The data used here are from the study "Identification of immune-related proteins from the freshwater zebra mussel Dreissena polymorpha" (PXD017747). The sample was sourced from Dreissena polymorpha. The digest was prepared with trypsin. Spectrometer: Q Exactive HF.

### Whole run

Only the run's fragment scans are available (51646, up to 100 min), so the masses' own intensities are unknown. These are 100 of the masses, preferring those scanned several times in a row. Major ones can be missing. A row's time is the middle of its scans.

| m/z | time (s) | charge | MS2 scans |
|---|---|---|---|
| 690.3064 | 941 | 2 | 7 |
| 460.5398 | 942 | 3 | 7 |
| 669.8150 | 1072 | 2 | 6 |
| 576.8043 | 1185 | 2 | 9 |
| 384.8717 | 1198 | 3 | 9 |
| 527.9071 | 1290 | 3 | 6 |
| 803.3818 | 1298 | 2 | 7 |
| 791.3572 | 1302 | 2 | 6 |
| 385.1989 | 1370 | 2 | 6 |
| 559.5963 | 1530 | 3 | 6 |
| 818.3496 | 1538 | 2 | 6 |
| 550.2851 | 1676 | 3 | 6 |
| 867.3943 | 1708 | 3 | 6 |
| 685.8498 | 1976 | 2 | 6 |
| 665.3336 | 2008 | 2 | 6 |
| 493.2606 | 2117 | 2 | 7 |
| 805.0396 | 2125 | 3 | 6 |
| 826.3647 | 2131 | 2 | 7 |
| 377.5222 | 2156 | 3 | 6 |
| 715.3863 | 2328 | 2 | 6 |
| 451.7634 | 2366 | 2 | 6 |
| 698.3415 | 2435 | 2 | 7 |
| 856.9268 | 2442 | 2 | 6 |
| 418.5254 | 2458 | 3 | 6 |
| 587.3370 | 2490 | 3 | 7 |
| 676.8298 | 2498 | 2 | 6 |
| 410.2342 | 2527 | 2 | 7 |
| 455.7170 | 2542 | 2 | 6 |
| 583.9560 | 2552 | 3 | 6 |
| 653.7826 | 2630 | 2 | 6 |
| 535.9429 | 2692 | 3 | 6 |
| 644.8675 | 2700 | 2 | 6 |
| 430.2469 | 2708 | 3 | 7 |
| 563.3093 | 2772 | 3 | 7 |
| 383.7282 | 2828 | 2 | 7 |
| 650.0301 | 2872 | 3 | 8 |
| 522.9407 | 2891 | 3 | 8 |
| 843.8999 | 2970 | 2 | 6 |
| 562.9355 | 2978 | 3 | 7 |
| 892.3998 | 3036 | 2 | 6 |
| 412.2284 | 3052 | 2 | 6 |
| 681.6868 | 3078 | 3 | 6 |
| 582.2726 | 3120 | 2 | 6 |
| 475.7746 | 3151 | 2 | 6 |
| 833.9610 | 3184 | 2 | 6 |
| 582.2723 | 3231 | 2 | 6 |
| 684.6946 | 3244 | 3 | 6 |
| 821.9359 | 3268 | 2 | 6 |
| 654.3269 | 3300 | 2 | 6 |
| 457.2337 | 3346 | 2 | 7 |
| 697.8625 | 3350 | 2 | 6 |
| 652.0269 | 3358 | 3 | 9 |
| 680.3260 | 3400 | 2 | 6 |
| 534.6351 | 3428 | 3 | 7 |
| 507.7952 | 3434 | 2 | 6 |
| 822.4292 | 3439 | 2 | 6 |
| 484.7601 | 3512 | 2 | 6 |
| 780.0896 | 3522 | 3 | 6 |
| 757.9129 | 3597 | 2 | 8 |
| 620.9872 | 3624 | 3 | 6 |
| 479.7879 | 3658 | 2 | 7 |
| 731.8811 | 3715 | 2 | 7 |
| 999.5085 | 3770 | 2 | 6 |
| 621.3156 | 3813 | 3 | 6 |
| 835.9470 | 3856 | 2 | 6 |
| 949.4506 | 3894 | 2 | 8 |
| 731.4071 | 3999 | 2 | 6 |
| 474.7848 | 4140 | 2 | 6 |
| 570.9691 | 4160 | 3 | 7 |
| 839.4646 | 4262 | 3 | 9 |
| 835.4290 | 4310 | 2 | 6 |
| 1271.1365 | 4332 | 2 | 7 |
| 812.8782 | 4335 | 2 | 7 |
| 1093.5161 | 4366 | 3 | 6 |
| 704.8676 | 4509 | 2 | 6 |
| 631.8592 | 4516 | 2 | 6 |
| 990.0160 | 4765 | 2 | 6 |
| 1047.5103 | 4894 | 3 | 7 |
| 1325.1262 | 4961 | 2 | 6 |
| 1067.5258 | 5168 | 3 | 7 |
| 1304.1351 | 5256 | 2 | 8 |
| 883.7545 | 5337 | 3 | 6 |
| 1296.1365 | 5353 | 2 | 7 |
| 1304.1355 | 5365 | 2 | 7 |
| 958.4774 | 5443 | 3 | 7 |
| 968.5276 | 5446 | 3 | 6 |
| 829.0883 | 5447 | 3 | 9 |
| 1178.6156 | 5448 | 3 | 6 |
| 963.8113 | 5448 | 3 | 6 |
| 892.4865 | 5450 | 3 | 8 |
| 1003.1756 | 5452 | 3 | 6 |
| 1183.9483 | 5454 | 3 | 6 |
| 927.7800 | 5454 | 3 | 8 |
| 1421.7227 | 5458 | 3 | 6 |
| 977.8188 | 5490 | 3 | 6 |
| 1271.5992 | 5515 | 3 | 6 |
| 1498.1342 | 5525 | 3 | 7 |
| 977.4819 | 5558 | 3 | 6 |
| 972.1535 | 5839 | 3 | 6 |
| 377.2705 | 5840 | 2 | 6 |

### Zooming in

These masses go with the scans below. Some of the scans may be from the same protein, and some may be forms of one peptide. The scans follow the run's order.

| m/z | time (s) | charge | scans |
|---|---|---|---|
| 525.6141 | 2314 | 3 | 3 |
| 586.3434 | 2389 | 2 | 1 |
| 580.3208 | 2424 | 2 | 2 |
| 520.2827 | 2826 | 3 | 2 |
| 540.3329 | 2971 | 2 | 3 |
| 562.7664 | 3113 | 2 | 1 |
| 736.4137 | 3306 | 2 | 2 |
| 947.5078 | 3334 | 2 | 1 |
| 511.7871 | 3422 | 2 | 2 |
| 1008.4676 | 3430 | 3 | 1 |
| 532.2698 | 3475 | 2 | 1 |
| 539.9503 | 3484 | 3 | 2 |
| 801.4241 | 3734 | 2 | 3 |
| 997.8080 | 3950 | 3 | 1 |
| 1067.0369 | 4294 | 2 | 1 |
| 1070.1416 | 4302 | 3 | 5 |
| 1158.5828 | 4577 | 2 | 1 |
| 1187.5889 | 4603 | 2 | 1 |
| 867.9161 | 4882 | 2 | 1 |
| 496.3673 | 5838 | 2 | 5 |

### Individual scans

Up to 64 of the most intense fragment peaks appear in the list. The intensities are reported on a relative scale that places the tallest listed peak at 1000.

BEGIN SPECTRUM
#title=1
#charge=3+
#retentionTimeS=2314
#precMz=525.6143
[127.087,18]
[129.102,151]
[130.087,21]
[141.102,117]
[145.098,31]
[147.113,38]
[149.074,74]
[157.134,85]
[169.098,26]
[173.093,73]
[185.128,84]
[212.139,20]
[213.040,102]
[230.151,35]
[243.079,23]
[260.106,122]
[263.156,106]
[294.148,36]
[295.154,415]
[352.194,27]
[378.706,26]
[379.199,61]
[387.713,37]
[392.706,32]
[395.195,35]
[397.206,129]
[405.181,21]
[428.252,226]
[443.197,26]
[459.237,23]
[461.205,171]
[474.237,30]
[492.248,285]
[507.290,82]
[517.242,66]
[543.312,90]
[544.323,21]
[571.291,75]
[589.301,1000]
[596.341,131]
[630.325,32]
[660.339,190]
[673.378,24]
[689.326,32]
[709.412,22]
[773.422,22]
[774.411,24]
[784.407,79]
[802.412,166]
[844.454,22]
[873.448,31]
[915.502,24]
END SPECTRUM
Leading candidate: MQKEITALAPPTM[+15.9949]K 0.99
Source protein: Actin (DPMN_090958, A0A9D4QYS5)
Fragment assignments: 589.30 -> y5 | 295.15 -> y5++ | 492.25 -> y4 | 428.25 -> y4-CH4SO | 660.34 -> y6 | 802.41 -> b7 | 129.10 -> y1-H2O | 596.34 -> y6-CH4SO | 260.11 -> b2 | 141.10 -> internal AP-CO | 263.16 -> y5-CH4SO++ | 157.13 -> internal AL-CO | 185.13 -> internal AL | 784.41 -> b7-H2O | 571.29 -> y5-H2O | 173.09 -> internal TA | 517.24 -> b4 | 147.11 -> y1 | 294.15 -> y2 | 230.15 -> y2-CH4SO | 395.20 -> y3 | 630.33 -> b5 | 392.71 -> b7-H2O++ | 145.10 -> internal TA-CO | 474.24 -> y4-H2O | 443.20 -> internal PPTM[+15.9949] | 169.10 -> internal AP | 915.50 -> b8 | 243.08 -> b2-NH3 | 773.42 -> y7 | 844.45 -> y8 | 130.09 -> y1-NH3

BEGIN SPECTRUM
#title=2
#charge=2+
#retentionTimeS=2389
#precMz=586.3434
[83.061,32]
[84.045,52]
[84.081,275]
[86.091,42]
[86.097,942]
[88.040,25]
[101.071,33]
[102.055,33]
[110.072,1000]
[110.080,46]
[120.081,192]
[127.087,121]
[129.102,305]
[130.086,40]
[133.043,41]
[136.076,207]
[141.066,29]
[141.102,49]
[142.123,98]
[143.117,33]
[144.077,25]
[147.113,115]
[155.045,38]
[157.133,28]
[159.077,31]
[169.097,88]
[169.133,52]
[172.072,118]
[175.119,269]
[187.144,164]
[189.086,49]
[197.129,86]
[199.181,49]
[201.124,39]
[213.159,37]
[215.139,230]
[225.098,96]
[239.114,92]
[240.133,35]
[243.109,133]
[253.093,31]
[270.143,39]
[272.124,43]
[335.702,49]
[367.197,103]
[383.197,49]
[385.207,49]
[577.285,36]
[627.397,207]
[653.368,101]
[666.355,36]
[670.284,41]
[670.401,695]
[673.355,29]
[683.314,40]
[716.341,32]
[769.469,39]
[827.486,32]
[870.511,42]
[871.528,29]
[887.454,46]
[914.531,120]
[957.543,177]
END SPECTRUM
Leading candidate: LTSTVPNK[+43.0058]LR 0.90
Source protein: Fibrinogen C-terminal domain-containing protein (DPMN_069675, A0A9D3YZK0)
Fragment assignments: 86.10 -> imm(L/I) | 670.40 -> y5 | 175.12 -> y1 | 215.14 -> b2 | 957.54 -> y8 | 187.14 -> a2 | 653.37 -> y5-NH3 | 197.13 -> b2-H2O | 385.21 -> b4-H2O | 335.70 -> y5++ | 870.51 -> y7 | 769.47 -> y6

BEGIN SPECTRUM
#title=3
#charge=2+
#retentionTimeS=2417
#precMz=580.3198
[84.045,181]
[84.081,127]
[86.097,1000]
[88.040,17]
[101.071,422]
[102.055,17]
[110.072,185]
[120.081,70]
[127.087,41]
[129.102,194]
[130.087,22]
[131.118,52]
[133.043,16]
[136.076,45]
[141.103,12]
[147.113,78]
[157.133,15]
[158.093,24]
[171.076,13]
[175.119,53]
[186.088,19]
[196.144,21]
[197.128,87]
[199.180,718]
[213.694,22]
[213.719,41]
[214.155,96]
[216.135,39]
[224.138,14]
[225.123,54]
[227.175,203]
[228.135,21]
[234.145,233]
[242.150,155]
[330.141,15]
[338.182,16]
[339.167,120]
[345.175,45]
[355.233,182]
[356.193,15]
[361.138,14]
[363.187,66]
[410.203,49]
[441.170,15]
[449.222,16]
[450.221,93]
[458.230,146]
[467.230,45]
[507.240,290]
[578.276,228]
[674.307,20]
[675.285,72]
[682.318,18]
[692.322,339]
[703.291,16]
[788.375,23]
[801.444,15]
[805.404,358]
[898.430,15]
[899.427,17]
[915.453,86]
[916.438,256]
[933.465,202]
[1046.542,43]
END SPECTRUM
Leading candidate: no reliable match

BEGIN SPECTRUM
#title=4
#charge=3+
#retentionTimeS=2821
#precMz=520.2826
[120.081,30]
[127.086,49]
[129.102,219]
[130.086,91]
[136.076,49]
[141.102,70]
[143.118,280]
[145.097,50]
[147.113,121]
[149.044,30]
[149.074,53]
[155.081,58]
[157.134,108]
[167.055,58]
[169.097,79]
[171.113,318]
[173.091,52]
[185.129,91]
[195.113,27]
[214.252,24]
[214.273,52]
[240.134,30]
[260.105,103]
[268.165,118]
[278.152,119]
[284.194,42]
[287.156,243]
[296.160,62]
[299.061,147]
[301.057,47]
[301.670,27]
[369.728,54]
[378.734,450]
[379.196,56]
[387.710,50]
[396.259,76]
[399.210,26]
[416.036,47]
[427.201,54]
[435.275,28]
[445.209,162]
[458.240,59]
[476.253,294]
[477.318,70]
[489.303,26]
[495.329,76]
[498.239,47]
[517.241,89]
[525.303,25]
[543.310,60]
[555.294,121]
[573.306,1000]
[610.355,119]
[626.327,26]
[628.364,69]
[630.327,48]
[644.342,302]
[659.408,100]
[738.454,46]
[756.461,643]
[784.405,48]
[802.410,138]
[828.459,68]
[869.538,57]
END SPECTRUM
Compared with scan 1, the neutral mass is about 16.00 Da lighter. The peaks in common include scan 1's b2, b4, b5, b7 and y1. Shifted by that mass, divided by the ion's charge: that scan's y2 to 278.15, y3 to 379.20, y4 to 476.25, y5 to 573.31, y5++ to 287.16.
Leading candidate: MQKEITALAPPTMK 0.99
Source protein: Actin (DPMN_090958, A0A9D4QYS5)
Fragment assignments: 573.31 -> y5 | 644.34 -> y6 | 476.25 -> y4 | 287.16 -> y5++ | 129.10 -> y1-H2O | 802.41 -> b7 | 147.11 -> y1 | 555.29 -> y5-H2O | 278.15 -> y2 | 260.11 -> b2 | 130.09 -> y1-NH3 | 517.24 -> b4 | 828.46 -> y8 | 296.16 -> internal PPT | 458.24 -> y4-H2O | 379.20 -> y3 | 427.20 -> internal PPTM | 630.33 -> b5 | 784.41 -> b7-H2O | 626.33 -> y6-H2O

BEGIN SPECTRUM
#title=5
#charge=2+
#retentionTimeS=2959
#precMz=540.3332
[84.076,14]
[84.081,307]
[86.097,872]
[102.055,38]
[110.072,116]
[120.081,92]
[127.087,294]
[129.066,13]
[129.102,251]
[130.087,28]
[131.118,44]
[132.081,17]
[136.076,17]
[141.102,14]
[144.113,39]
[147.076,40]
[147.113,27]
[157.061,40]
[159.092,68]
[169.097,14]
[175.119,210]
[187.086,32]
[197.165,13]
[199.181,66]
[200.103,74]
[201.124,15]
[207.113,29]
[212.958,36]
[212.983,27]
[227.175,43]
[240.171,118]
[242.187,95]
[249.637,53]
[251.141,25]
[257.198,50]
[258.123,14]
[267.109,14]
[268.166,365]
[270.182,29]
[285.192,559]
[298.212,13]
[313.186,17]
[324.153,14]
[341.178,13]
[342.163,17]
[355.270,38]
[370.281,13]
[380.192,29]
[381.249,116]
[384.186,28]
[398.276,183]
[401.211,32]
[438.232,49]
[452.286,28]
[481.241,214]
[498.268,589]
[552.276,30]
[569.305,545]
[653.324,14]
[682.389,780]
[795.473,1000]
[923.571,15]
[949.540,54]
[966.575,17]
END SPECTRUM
Leading candidate: IK[+43.0058]IIAPPER 0.90
Source protein: Actin (DPMN_090958, A0A9D4QYS5)
Fragment assignments: 795.47 -> y7 | 86.10 -> imm(L/I) | 682.39 -> y6 | 498.27 -> y4 | 285.19 -> b2 | 569.31 -> y5 | 268.17 -> b2-NH3 | 481.24 -> y4-NH3 | 175.12 -> y1 | 398.28 -> b3 | 381.25 -> b3-NH3 | 199.18 -> internal II-CO | 949.54 -> y8-NH3 | 249.64 -> y4++ | 257.20 -> a2 | 227.18 -> internal II | 102.06 -> imm(E) | 401.21 -> y3 | 552.28 -> y5-NH3 | 384.19 -> y3-NH3 | 966.58 -> y8 | 169.10 -> internal AP | 324.15 -> internal PPE | 141.10 -> internal AP-CO | 370.28 -> a3 | 298.21 -> internal IIA

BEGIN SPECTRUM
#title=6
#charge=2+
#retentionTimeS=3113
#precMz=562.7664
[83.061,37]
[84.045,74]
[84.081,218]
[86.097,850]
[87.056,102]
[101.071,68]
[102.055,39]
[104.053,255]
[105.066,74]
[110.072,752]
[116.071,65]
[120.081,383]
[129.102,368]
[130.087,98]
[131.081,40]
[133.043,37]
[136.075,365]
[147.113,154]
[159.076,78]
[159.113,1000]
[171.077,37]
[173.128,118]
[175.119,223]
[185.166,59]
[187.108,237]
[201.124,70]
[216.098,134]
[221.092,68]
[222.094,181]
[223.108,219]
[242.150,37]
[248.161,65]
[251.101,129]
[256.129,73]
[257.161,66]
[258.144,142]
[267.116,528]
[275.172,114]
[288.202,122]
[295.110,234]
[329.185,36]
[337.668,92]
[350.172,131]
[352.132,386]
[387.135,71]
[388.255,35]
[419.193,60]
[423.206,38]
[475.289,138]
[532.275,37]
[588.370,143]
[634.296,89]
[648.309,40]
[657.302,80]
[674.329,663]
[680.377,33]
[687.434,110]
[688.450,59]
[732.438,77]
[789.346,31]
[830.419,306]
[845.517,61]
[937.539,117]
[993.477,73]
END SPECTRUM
Leading candidate: MYGVPC[+57.0215]ELR 0.99
Source protein: PurE domain-containing protein (DPMN_107714, A0A9D4QK77)
Fragment assignments: 86.10 -> imm(L/I) | 674.33 -> y5 | 267.12 -> a2 | 352.13 -> b3 | 136.08 -> imm(Y) | 830.42 -> y7 | 104.05 -> imm(M) | 295.11 -> b2 | 175.12 -> y1 | 288.20 -> y2 | 337.67 -> y5++ | 657.30 -> y5-NH3 | 84.05 -> imm(E-H2O) | 993.48 -> y8 | 387.14 -> internal PC[+57.0215]E | 102.06 -> imm(E) | 133.04 -> imm(C(cam))

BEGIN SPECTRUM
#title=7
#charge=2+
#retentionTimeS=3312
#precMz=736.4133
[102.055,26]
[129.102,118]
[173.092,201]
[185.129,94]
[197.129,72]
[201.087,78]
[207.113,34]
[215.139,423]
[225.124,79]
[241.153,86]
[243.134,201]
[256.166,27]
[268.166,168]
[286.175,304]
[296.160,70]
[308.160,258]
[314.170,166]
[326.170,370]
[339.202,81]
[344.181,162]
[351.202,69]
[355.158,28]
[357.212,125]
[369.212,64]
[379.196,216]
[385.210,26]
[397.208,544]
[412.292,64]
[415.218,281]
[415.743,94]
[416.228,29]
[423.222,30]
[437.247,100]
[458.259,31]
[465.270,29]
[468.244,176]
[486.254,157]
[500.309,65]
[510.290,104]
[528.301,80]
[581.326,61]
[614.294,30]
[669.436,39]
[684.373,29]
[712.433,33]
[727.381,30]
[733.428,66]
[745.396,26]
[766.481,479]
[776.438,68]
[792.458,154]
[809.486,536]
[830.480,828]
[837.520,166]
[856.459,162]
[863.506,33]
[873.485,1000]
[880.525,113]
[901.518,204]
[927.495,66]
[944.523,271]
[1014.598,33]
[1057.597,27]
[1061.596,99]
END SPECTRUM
Leading candidate: EITALAPPTM[+15.9949]K[+43.0058]IK 0.80; alternatively EITALAPPTM[+15.9949]KIK[+43.0058] 0.10
These differ only in where the modification sits.
Source protein: Actin (DPMN_090958, A0A9D4QYS5)
Fragment assignments, taking the likeliest candidate: 873.49 -> y7 | 397.21 -> b4-H2O | 809.49 -> y7-CH4SO | 215.14 -> a2 | 326.17 -> b3-H2O | 286.18 -> internal ITA | 415.22 -> b4 | 944.52 -> y8 | 173.09 -> internal TA | 243.13 -> b2 | 268.17 -> internal ITA-H2O | 344.18 -> b3 | 856.46 -> y7-NH3 | 357.21 -> internal TALA | 129.10 -> y1-H2O | 880.53 -> y8-CH4SO | 510.29 -> b5-H2O | 437.25 -> y7++ | 185.13 -> internal AL | 528.30 -> b5 | 225.12 -> b2-H2O | 296.16 -> internal PPT | 776.44 -> y6 | 927.50 -> y8-NH3 | 500.31 -> a5 | 581.33 -> b6-H2O | 712.43 -> y6-CH4SO | 727.38 -> internal PPTM[+15.9949]K[+43.0058]I | 614.29 -> internal PPTM[+15.9949]K[+43.0058] | 1057.60 -> y9 | 256.17 -> internal ALA | 102.06 -> a1

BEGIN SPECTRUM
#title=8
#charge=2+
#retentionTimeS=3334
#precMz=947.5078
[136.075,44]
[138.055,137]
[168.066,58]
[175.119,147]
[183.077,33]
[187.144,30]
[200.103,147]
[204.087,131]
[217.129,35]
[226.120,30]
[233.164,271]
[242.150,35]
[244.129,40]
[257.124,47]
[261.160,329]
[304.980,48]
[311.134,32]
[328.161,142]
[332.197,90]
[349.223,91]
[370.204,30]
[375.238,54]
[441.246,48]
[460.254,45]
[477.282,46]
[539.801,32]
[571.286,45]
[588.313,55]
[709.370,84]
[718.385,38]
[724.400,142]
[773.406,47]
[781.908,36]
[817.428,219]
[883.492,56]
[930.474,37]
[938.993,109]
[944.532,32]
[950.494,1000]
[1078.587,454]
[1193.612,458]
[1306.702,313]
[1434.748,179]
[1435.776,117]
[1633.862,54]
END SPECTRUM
Leading candidate: no confident match

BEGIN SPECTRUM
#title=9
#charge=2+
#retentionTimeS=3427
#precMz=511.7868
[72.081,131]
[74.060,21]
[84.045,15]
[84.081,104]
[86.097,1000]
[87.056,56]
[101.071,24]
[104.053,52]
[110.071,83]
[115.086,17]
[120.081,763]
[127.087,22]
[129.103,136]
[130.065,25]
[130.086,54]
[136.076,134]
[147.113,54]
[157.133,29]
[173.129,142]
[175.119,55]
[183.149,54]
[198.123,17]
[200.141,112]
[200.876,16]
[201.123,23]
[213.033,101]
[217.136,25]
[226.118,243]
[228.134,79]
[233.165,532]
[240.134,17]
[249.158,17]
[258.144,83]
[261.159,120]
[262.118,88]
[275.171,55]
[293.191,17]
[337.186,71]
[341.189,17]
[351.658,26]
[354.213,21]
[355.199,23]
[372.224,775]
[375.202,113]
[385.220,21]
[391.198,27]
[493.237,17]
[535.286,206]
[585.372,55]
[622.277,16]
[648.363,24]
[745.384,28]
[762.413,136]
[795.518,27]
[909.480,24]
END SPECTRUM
Leading candidate: LFNIYPQK 0.99
Source protein: dihydropyrimidinase (DPMN_006551, A0A9D4MVN4)
Fragment assignments: 86.10 -> imm(L/I) | 372.22 -> y3 | 120.08 -> imm(F) | 233.17 -> a2 | 226.12 -> internal PQ | 535.29 -> y4 | 129.10 -> y1-H2O | 762.41 -> y6 | 136.08 -> imm(Y) | 261.16 -> b2 | 375.20 -> b3 | 200.14 -> internal NI-CO | 84.08 -> imm(K-NH3) | 262.12 -> internal FN | 258.14 -> y2-NH3 | 228.13 -> internal NI | 87.06 -> imm(N) | 275.17 -> y2 | 147.11 -> y1 | 130.09 -> y1-NH3 | 745.38 -> y6-NH3 | 391.20 -> internal NIY | 909.48 -> y7 | 101.07 -> imm(Q) | 355.20 -> y3-NH3 | 354.21 -> y3-H2O | 198.12 -> internal PQ-CO | 84.05 -> imm(Q-NH3)

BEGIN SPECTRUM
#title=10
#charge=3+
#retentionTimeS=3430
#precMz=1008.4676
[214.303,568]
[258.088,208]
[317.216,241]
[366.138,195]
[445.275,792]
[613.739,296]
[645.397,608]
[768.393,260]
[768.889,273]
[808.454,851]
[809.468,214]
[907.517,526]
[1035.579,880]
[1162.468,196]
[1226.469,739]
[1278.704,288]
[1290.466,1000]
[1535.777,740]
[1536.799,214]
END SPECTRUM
Leading candidate: VVPDQM[+15.9949]M[+15.9949]SHGGTTDPC[+57.0215]GSVQVYSIGALGK 0.90
Source protein: L-dopachrome isomerase (DPMN_014726, A0A9D4S3R0)
Fragment assignments: 1035.58 -> y10 | 808.45 -> y8 | 445.28 -> y5 | 1535.78 -> y15 | 645.40 -> y7 | 907.52 -> y9 | 1278.70 -> y13 | 768.89 -> y15++ iso1 | 768.39 -> y15++ | 317.22 -> y3 | 258.09 -> internal PC[+57.0215]

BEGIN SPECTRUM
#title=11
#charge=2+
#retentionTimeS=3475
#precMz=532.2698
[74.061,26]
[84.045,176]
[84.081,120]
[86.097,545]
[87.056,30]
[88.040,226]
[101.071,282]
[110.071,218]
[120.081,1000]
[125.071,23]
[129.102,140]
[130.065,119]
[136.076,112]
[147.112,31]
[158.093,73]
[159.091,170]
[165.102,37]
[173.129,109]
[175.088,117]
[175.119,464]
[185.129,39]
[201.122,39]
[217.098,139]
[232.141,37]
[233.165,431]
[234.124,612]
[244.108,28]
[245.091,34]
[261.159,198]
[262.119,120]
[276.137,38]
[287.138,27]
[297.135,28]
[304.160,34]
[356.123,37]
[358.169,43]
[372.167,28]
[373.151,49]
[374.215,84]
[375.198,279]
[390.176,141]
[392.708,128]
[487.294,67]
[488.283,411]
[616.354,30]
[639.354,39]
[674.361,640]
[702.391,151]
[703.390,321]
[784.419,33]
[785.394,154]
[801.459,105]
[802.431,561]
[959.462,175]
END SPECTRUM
Leading candidate: NFQWIAER 0.99
Source protein: PurE domain-containing protein (DPMN_107714, A0A9D4QK77)
Fragment assignments: 120.08 -> imm(F) | 674.36 -> y5 | 234.12 -> a2 | 802.43 -> y6 | 86.10 -> imm(L/I) | 175.12 -> y1 | 488.28 -> y4 | 101.07 -> imm(Q) | 375.20 -> y3 | 84.05 -> imm(E-H2O) | 159.09 -> imm(W) | 785.39 -> y6-NH3 | 390.18 -> b3 | 392.71 -> y6-H2O++ | 262.12 -> b2 | 158.09 -> y1-NH3 | 373.15 -> b3-NH3 | 358.17 -> y3-NH3 | 185.13 -> internal IA | 304.16 -> y2 | 245.09 -> b2-NH3 | 784.42 -> y6-H2O | 87.06 -> a1 | 372.17 -> b3-H2O | 244.11 -> b2-H2O | 287.14 -> y2-NH3

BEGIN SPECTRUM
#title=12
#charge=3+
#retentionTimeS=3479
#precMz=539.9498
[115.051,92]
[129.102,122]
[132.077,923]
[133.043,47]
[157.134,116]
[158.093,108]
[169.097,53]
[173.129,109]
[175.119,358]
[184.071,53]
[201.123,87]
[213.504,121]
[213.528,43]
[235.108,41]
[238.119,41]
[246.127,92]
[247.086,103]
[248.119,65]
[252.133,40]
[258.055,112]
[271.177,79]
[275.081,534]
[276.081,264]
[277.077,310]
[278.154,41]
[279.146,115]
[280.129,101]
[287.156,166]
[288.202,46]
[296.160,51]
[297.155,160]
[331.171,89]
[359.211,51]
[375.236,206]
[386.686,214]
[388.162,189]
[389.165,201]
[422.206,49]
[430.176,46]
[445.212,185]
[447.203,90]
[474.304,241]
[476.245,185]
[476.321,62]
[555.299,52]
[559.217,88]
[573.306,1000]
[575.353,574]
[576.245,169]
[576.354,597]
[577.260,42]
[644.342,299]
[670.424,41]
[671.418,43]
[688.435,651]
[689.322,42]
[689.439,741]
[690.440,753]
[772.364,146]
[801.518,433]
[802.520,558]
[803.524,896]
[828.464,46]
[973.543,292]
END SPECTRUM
Against scan 4, this peptide measures about 59.00 Da heavier. Recurring here: that scan's y2, y5, y5++, y6 and y8. Shifted by that mass: that scan's b4 to 576.25, b5 to 689.32.
Leading candidate: M[+15.9949]QK[+43.0058]EITALAPPTMK 0.60; alternatively [+43.0058]-M[+15.9949]QKEITALAPPTMK 0.30
These differ only in where the modification sits.
Source protein: Actin (DPMN_090958, A0A9D4QYS5)
Fragment assignments, taking the likeliest candidate: 573.31 -> y5 | 644.34 -> y6 | 386.69 -> b6-H2O++ | 576.25 -> b4 | 287.16 -> y5++ | 772.36 -> b6-H2O | 129.10 -> y1-H2O | 447.20 -> b3 | 559.22 -> b4-NH3 | 555.30 -> y5-H2O | 422.21 -> b7-H2O++ | 430.18 -> b3-NH3 | 828.46 -> y8 | 689.32 -> b5 | 278.15 -> y2

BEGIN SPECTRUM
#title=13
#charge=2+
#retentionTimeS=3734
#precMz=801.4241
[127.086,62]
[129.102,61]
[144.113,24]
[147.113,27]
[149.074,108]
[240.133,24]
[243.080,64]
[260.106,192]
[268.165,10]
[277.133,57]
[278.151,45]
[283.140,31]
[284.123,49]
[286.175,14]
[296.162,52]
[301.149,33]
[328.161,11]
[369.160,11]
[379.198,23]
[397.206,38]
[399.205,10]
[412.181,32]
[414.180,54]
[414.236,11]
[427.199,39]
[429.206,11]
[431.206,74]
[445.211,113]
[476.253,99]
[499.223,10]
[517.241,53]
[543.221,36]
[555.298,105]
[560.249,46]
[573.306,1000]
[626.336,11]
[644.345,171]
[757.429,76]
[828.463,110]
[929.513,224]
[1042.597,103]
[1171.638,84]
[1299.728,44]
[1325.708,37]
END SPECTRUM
Compared with scan 4, this peptide measures about 43.01 Da heavier. Shared peaks include scan 4's b2, y1, y2, y3, y4, y5, y6 and y8. Shifted by that mass: that scan's b4 to 560.25.
Leading candidate: MQK[+43.0058]EITALAPPTMK 0.90
Source protein: Actin (DPMN_090958, A0A9D4QYS5)
Fragment assignments: 573.31 -> y5 | 929.51 -> y9 | 260.11 -> b2 | 644.35 -> y6 | 828.46 -> y8 | 555.30 -> y5-H2O | 1042.60 -> y10 | 476.25 -> y4 | 1171.64 -> y11 | 757.43 -> y7 | 431.21 -> b3 | 243.08 -> b2-NH3 | 129.10 -> y1-H2O | 414.18 -> b3-NH3 | 296.16 -> internal PPT | 560.25 -> b4 | 278.15 -> y2 | 427.20 -> internal PPTM | 1325.71 -> y12-NH3 | 543.22 -> b4-NH3 | 301.15 -> internal K[+43.0058]E | 283.14 -> internal K[+43.0058]E-H2O | 147.11 -> y1 | 379.20 -> y3 | 286.18 -> internal ITA | 429.21 -> internal QK[+43.0058]E | 414.24 -> internal K[+43.0058]EI | 626.34 -> y6-H2O | 268.17 -> internal ITA-H2O

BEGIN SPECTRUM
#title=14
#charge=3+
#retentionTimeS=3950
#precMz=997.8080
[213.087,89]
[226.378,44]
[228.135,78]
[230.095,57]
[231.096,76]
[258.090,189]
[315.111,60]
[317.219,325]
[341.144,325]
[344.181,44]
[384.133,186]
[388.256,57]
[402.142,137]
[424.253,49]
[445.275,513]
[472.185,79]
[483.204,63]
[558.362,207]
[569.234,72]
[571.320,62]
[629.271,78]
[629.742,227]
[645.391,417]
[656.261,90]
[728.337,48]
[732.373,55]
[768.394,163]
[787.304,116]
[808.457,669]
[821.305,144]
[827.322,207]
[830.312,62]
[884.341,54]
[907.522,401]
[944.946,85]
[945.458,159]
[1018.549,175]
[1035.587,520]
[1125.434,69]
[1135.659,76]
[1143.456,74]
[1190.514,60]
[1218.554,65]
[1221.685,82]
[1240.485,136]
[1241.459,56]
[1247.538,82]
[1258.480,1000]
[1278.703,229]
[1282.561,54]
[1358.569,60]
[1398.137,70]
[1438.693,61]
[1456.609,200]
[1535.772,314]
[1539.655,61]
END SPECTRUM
Relative to scan 10, this peptide measures about 31.98 Da lighter. The peaks in common include that scan's y5, y7, y8, y9, y10, y13, y15 and y15++.
Leading candidate: VVPDQMMSHGGTTDPC[+57.0215]GSVQVYSIGALGK 0.90
Source protein: L-dopachrome isomerase (DPMN_014726, A0A9D4S3R0)
Fragment assignments: 808.46 -> y8 | 1035.59 -> y10 | 445.28 -> y5 | 645.39 -> y7 | 907.52 -> y9 | 341.14 -> internal PDQ | 317.22 -> y3 | 1535.77 -> y15 | 1278.70 -> y13 | 558.36 -> y6 | 1456.61 -> b14 | 258.09 -> internal PC[+57.0215] | 1018.55 -> y10-NH3 | 768.39 -> y15++ | 402.14 -> internal PC[+57.0215]GS | 213.09 -> internal PD | 1221.69 -> y12 | 472.19 -> internal PDQM | 629.27 -> internal PC[+57.0215]GSVQ | 228.14 -> internal VQ | 1218.55 -> y24-NH3++ | 315.11 -> internal PC[+57.0215]G | 230.10 -> internal PC[+57.0215]-CO | 388.26 -> y4 | 1282.56 -> y25-NH3++
Looks chimeric with: TELLYEGPMDDPC[+57.0215]AVGTK (2+), giving 231.10 -> b2 | 344.18 -> b3 | 732.37 -> y7 | 1190.51 -> y11 | 1247.54 -> y12

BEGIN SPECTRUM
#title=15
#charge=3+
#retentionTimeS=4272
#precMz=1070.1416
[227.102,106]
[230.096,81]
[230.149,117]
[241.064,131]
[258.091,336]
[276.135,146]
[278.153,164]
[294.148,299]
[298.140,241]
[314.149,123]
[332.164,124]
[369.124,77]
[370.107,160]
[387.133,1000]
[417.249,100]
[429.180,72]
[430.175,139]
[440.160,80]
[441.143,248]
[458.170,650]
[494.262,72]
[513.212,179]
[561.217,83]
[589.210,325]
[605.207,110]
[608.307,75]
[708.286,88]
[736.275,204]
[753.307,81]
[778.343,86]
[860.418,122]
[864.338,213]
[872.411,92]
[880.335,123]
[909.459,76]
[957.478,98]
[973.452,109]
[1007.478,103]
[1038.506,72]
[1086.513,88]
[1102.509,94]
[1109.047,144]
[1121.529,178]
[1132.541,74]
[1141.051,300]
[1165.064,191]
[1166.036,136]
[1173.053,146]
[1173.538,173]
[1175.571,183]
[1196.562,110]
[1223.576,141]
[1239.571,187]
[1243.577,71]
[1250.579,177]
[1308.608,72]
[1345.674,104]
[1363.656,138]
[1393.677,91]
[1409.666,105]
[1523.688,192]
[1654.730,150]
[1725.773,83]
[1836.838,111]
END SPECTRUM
Leading candidate: C[+57.0215]PEAMFQPSFLGM[+31.9898]ESAGIHETTYNSIMK 0.30; alternatively C[+57.0215]PESMFQPSFLGMESAGIHETTYNSIM[+15.9949]K 0.10
The evidence is split between these peptides.
Source protein: Actin (DPMN_090958, A0A9D4QYS5), if the peptide is right
Fragment assignments, taking the likeliest candidate: 387.13 -> b3 | 458.17 -> b4 | 258.09 -> b2 | 589.21 -> b5 | 298.14 -> internal PEA | 864.34 -> b7 | 736.28 -> b6 | 278.15 -> y2 | 1173.05 -> y21++ | 1223.58 -> y10 | 430.18 -> a4 | 332.16 -> internal SIM | 957.48 -> y8 | 1393.68 -> y12 | 708.29 -> a6 | 1086.51 -> y9 | 561.22 -> a5 | 230.10 -> a2 | 440.16 -> b4-H2O | 369.12 -> b3-H2O | 429.18 -> internal PEAM

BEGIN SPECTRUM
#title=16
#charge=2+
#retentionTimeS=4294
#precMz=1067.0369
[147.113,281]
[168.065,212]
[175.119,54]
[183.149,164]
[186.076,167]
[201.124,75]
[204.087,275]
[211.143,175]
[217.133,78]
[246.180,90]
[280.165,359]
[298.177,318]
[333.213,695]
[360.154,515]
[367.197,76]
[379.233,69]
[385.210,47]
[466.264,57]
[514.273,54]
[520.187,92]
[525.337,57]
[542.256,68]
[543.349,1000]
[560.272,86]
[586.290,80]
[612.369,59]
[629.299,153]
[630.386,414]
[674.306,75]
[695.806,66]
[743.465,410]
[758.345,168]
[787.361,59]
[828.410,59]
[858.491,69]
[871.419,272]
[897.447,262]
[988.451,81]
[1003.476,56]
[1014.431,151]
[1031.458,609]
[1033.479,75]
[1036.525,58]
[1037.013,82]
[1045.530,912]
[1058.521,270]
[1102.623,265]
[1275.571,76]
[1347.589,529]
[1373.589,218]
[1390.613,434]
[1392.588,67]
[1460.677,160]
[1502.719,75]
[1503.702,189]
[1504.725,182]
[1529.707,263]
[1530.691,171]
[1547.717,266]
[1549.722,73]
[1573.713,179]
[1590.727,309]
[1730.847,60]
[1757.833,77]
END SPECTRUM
Leading candidate: K[+43.0058]ARDDELC[+57.0215]PFDISPISVK 0.85
Source protein: Alpha-macroglobulin-like TED domain-containing protein (DPMN_022714, A0A9D4NPS0)
Fragment assignments: 543.35 -> y5 | 333.21 -> y3 | 1031.46 -> b8 | 360.15 -> internal PFD | 1390.61 -> b11 | 630.39 -> y6 | 743.47 -> y7 | 280.17 -> internal ISP-H2O | 298.18 -> internal ISP | 1590.73 -> b13 | 147.11 -> y1 | 871.42 -> b7 | 1058.52 -> parent-NH3++ | 1102.62 -> y10 | 1373.59 -> b11-NH3 | 1503.70 -> b12 | 1573.71 -> b13-NH3 | 211.14 -> internal PI | 758.35 -> b6 | 183.15 -> internal PI-CO | 629.30 -> b5 | 1014.43 -> b8-NH3 | 520.19 -> internal C[+57.0215]PFD | 246.18 -> y2 | 560.27 -> internal PFDIS | 1275.57 -> b10 | 201.12 -> internal IS | 858.49 -> y8 | 695.81 -> b11++ | 787.36 -> b13-NH3++ | 612.37 -> y6-H2O | 525.34 -> y5-H2O | 514.27 -> b4 | 385.21 -> internal SPIS

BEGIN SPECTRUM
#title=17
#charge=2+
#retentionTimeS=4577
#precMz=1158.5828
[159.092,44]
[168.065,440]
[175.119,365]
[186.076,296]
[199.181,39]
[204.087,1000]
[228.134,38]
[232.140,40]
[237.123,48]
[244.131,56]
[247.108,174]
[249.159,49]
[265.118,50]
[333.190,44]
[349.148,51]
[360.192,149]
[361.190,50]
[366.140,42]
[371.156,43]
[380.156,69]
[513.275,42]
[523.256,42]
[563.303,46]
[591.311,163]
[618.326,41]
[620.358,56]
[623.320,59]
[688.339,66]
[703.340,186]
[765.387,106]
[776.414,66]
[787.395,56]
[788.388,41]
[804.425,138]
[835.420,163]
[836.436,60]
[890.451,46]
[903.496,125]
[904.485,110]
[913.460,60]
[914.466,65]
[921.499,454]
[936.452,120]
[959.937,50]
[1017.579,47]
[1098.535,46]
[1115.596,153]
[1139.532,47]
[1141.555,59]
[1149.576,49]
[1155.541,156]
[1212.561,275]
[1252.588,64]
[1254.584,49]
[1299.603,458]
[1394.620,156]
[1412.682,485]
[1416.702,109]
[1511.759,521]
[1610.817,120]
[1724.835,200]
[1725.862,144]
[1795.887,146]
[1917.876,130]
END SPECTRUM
Leading candidate: KDLYAN[+0.9840]VVLSGGTTMFSGIADR 0.60; alternatively KDLYANVVLSGGTTMFSGIADR via the M+1 peak 0.40
A deamidated peptide is hard to tell from a heavier isotope of the unmodified one.
Source protein: Actin (DPMN_090958, A0A9D4QYS5)
Fragment assignments, taking the likeliest candidate: 1511.76 -> y15 | 1412.68 -> y14 | 1299.60 -> y13 | 175.12 -> y1 | 1212.56 -> y12 | 591.31 -> b5 | 1155.54 -> y11 | 1725.86 -> y17 | 1610.82 -> y16 | 904.49 -> b8 | 765.39 -> y7 | 688.34 -> b6-H2O | 244.13 -> b2 | 787.40 -> b7-H2O | 361.19 -> y3 | 1149.58 -> parent-H2O++ | 1017.58 -> b9 | 1098.54 -> y10 | 513.28 -> y5-H2O | 618.33 -> y6 | 788.39 -> b7-NH3

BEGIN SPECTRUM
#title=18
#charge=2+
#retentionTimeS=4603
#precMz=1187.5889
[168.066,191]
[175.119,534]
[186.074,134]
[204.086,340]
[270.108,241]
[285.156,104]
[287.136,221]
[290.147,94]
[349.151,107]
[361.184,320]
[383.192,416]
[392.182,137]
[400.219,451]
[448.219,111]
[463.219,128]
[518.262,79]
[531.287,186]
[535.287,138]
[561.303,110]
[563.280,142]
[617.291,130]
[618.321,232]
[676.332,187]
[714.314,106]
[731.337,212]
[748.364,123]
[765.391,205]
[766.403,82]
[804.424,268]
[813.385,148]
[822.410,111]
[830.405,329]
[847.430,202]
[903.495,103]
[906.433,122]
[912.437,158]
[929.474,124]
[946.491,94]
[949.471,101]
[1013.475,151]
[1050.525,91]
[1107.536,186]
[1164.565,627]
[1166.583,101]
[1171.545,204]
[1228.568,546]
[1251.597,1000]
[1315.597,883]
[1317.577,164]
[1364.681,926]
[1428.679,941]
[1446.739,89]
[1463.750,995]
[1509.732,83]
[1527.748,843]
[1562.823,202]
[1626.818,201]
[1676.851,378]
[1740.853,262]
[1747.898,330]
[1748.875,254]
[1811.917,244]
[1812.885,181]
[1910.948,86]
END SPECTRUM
Leading candidate: K[+43.0058]DLYANVVLSGGTTM[+15.9949]FSGIADR 0.85
Source protein: Actin (DPMN_090958, A0A9D4QYS5)
Fragment assignments: 1251.60 -> y13-CH4SO | 1463.75 -> y15-CH4SO | 1428.68 -> y14 | 1364.68 -> y14-CH4SO | 1315.60 -> y13 | 1527.75 -> y15 | 1164.57 -> y12-CH4SO | 1228.57 -> y12 | 175.12 -> y1 | 400.22 -> b3 | 383.19 -> b3-NH3 | 1747.90 -> y18-CH4SO | 830.41 -> b7-NH3 | 361.18 -> y3 | 1740.85 -> y17 | 270.11 -> b2-NH3 | 618.32 -> y6 | 287.14 -> b2 | 731.34 -> b6-NH3 | 765.39 -> y7 | 1171.55 -> y11 | 1562.82 -> y16-CH4SO | 847.43 -> b7 | 1626.82 -> y16 | 531.29 -> y5 | 1013.48 -> y9 | 563.28 -> b4 | 535.29 -> a4 | 392.18 -> internal DLY | 617.29 -> b5-NH3 | 463.22 -> internal DLYA | 929.47 -> b8-NH3 | 748.36 -> b6 | 448.22 -> internal YANV | 349.15 -> internal YAN | 285.16 -> internal ANV | 949.47 -> y9-CH4SO | 290.15 -> y2 | 946.49 -> b8 | 1050.53 -> y10-CH4SO | 1509.73 -> y15-H2O

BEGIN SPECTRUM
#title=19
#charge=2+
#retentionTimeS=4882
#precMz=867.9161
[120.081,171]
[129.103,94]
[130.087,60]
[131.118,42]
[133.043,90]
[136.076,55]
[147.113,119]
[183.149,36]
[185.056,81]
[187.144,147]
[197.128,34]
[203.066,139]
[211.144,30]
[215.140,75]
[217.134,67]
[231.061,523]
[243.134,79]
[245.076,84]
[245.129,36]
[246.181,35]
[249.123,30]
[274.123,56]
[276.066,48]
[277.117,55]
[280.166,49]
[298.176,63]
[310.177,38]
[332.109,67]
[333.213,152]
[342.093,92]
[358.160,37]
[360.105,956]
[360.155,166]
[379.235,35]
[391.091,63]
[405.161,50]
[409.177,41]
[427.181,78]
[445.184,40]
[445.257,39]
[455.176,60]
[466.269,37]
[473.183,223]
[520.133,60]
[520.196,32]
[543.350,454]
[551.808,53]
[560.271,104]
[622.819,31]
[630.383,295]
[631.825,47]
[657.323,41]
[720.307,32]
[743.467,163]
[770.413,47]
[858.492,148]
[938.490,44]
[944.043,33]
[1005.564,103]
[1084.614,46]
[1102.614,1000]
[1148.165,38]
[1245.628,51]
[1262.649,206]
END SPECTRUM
Compared with scan 16, the neutral mass is about 398.24 Da lighter. Recurring here: scan 16's y1, y2, y3, y5, y6, y7, y8 and y10. Shifted by that mass: scan 16's b5 to 231.06 (b2 here), b6 to 360.11 (b3 here).
Leading candidate: DDELC[+57.0215]PFDISPISVK 0.99
Source protein: Alpha-macroglobulin-like TED domain-containing protein (DPMN_022714, A0A9D4NPS0)
Fragment assignments: 1102.61 -> y10 | 360.11 -> b3 | 231.06 -> b2 | 543.35 -> y5 | 630.38 -> y6 | 1262.65 -> y11 | 120.08 -> imm(F) | 360.16 -> internal PFD | 743.47 -> y7 | 333.21 -> y3 | 858.49 -> y8 | 203.07 -> a2 | 147.11 -> y1 | 560.27 -> internal PFDIS | 1005.56 -> y9 | 129.10 -> y1-H2O | 342.09 -> b3-H2O | 133.04 -> imm(C(cam)) | 245.08 -> internal DE | 243.13 -> internal EL | 215.14 -> internal EL-CO | 217.13 -> internal PF-CO | 332.11 -> a3 | 298.18 -> internal ISP | 455.18 -> b4-H2O | 130.09 -> y1-NH3 | 274.12 -> internal LC[+57.0215] | 551.81 -> y10++ | 1245.63 -> y11-NH3 | 405.16 -> internal C[+57.0215]PF | 280.17 -> internal ISP-H2O | 631.83 -> y11++ | 1084.61 -> y10-H2O | 657.32 -> internal PFDISP | 358.16 -> internal DEL | 183.15 -> internal PI-CO | 245.13 -> internal PF | 246.18 -> y2 | 622.82 -> y11-H2O++ | 211.14 -> internal PI

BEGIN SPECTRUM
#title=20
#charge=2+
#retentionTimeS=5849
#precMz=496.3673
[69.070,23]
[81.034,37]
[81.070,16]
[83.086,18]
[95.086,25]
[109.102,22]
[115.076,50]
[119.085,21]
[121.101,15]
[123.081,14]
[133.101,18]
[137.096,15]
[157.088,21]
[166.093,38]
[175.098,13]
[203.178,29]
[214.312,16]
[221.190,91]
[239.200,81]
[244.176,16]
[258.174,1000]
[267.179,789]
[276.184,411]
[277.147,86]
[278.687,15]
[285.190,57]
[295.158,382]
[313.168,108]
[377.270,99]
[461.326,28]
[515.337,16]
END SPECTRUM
Leading candidate: unidentified

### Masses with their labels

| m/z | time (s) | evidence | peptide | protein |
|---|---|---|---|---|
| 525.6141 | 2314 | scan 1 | MQKEITALAPPTM[+15.9949]K | Actin (A0A9D4QYS5) |
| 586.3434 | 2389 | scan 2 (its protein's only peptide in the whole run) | LTSTVPNK[+43.0058]LR | Fibrinogen C-terminal domain-containing protein (A0A9D3YZK0) (rests on one peptide) |
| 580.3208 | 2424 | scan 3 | no label | - |
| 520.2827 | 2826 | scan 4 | MQKEITALAPPTMK | Actin (A0A9D4QYS5) |
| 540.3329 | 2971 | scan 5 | IK[+43.0058]IIAPPER | Actin (A0A9D4QYS5) |
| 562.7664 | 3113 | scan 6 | MYGVPC[+57.0215]ELR | PurE domain-containing protein (A0A9D4QK77) |
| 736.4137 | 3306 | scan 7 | EITALAPPTM[+15.9949]K[+43.0058]IK (site uncertain) | Actin (A0A9D4QYS5) |
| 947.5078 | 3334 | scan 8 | no label | - |
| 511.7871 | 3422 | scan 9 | LFNIYPQK | dihydropyrimidinase (A0A9D4MVN4) |
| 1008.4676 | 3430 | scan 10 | VVPDQM[+15.9949]M[+15.9949]SHGGTTDPC[+57.0215]GSVQVYSIGALGK | L-dopachrome isomerase (A0A9D4S3R0) |
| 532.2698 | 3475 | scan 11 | NFQWIAER | PurE domain-containing protein (A0A9D4QK77) |
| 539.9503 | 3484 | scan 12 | M[+15.9949]QK[+43.0058]EITALAPPTMK (site uncertain) | Actin (A0A9D4QYS5) |
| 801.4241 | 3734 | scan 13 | MQK[+43.0058]EITALAPPTMK | Actin (A0A9D4QYS5) |
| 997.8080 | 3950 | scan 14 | VVPDQMMSHGGTTDPC[+57.0215]GSVQVYSIGALGK | L-dopachrome isomerase (A0A9D4S3R0) |
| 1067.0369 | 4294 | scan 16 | K[+43.0058]ARDDELC[+57.0215]PFDISPISVK | Alpha-macroglobulin-like TED domain-containing protein (A0A9D4NPS0) |
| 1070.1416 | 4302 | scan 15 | C[+57.0215]PEAMFQPSFLGM[+31.9898]ESAGIHETTYNSIMK (only a guess) | Actin (A0A9D4QYS5), if the peptide is right |
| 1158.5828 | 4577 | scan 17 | KDLYAN[+0.9840]VVLSGGTTMFSGIADR (uncertain) | Actin (A0A9D4QYS5) |
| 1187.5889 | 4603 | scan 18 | K[+43.0058]DLYANVVLSGGTTM[+15.9949]FSGIADR | Actin (A0A9D4QYS5) |
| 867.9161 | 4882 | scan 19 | DDELC[+57.0215]PFDISPISVK | Alpha-macroglobulin-like TED domain-containing protein (A0A9D4NPS0) |
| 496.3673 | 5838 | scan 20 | no label | - |

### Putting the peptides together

- Scans 1, 4, 5, 7, 12, 13, 17 and 18: 4 peptides of Actin (DPMN_090958, A0A9D4QYS5). These scans cover residues 292-336 of its 376 residues. Scan 15 may belong here too.
- Scans 6 and 11: 2 peptides of PurE domain-containing protein (DPMN_107714, A0A9D4QK77). These scans cover residues 247-254 and 288-296 of its 429 residues.
- Scans 16 and 19: 2 peptides of Alpha-macroglobulin-like TED domain-containing protein (DPMN_022714, A0A9D4NPS0). These scans cover residues 141-158 of its 177 residues.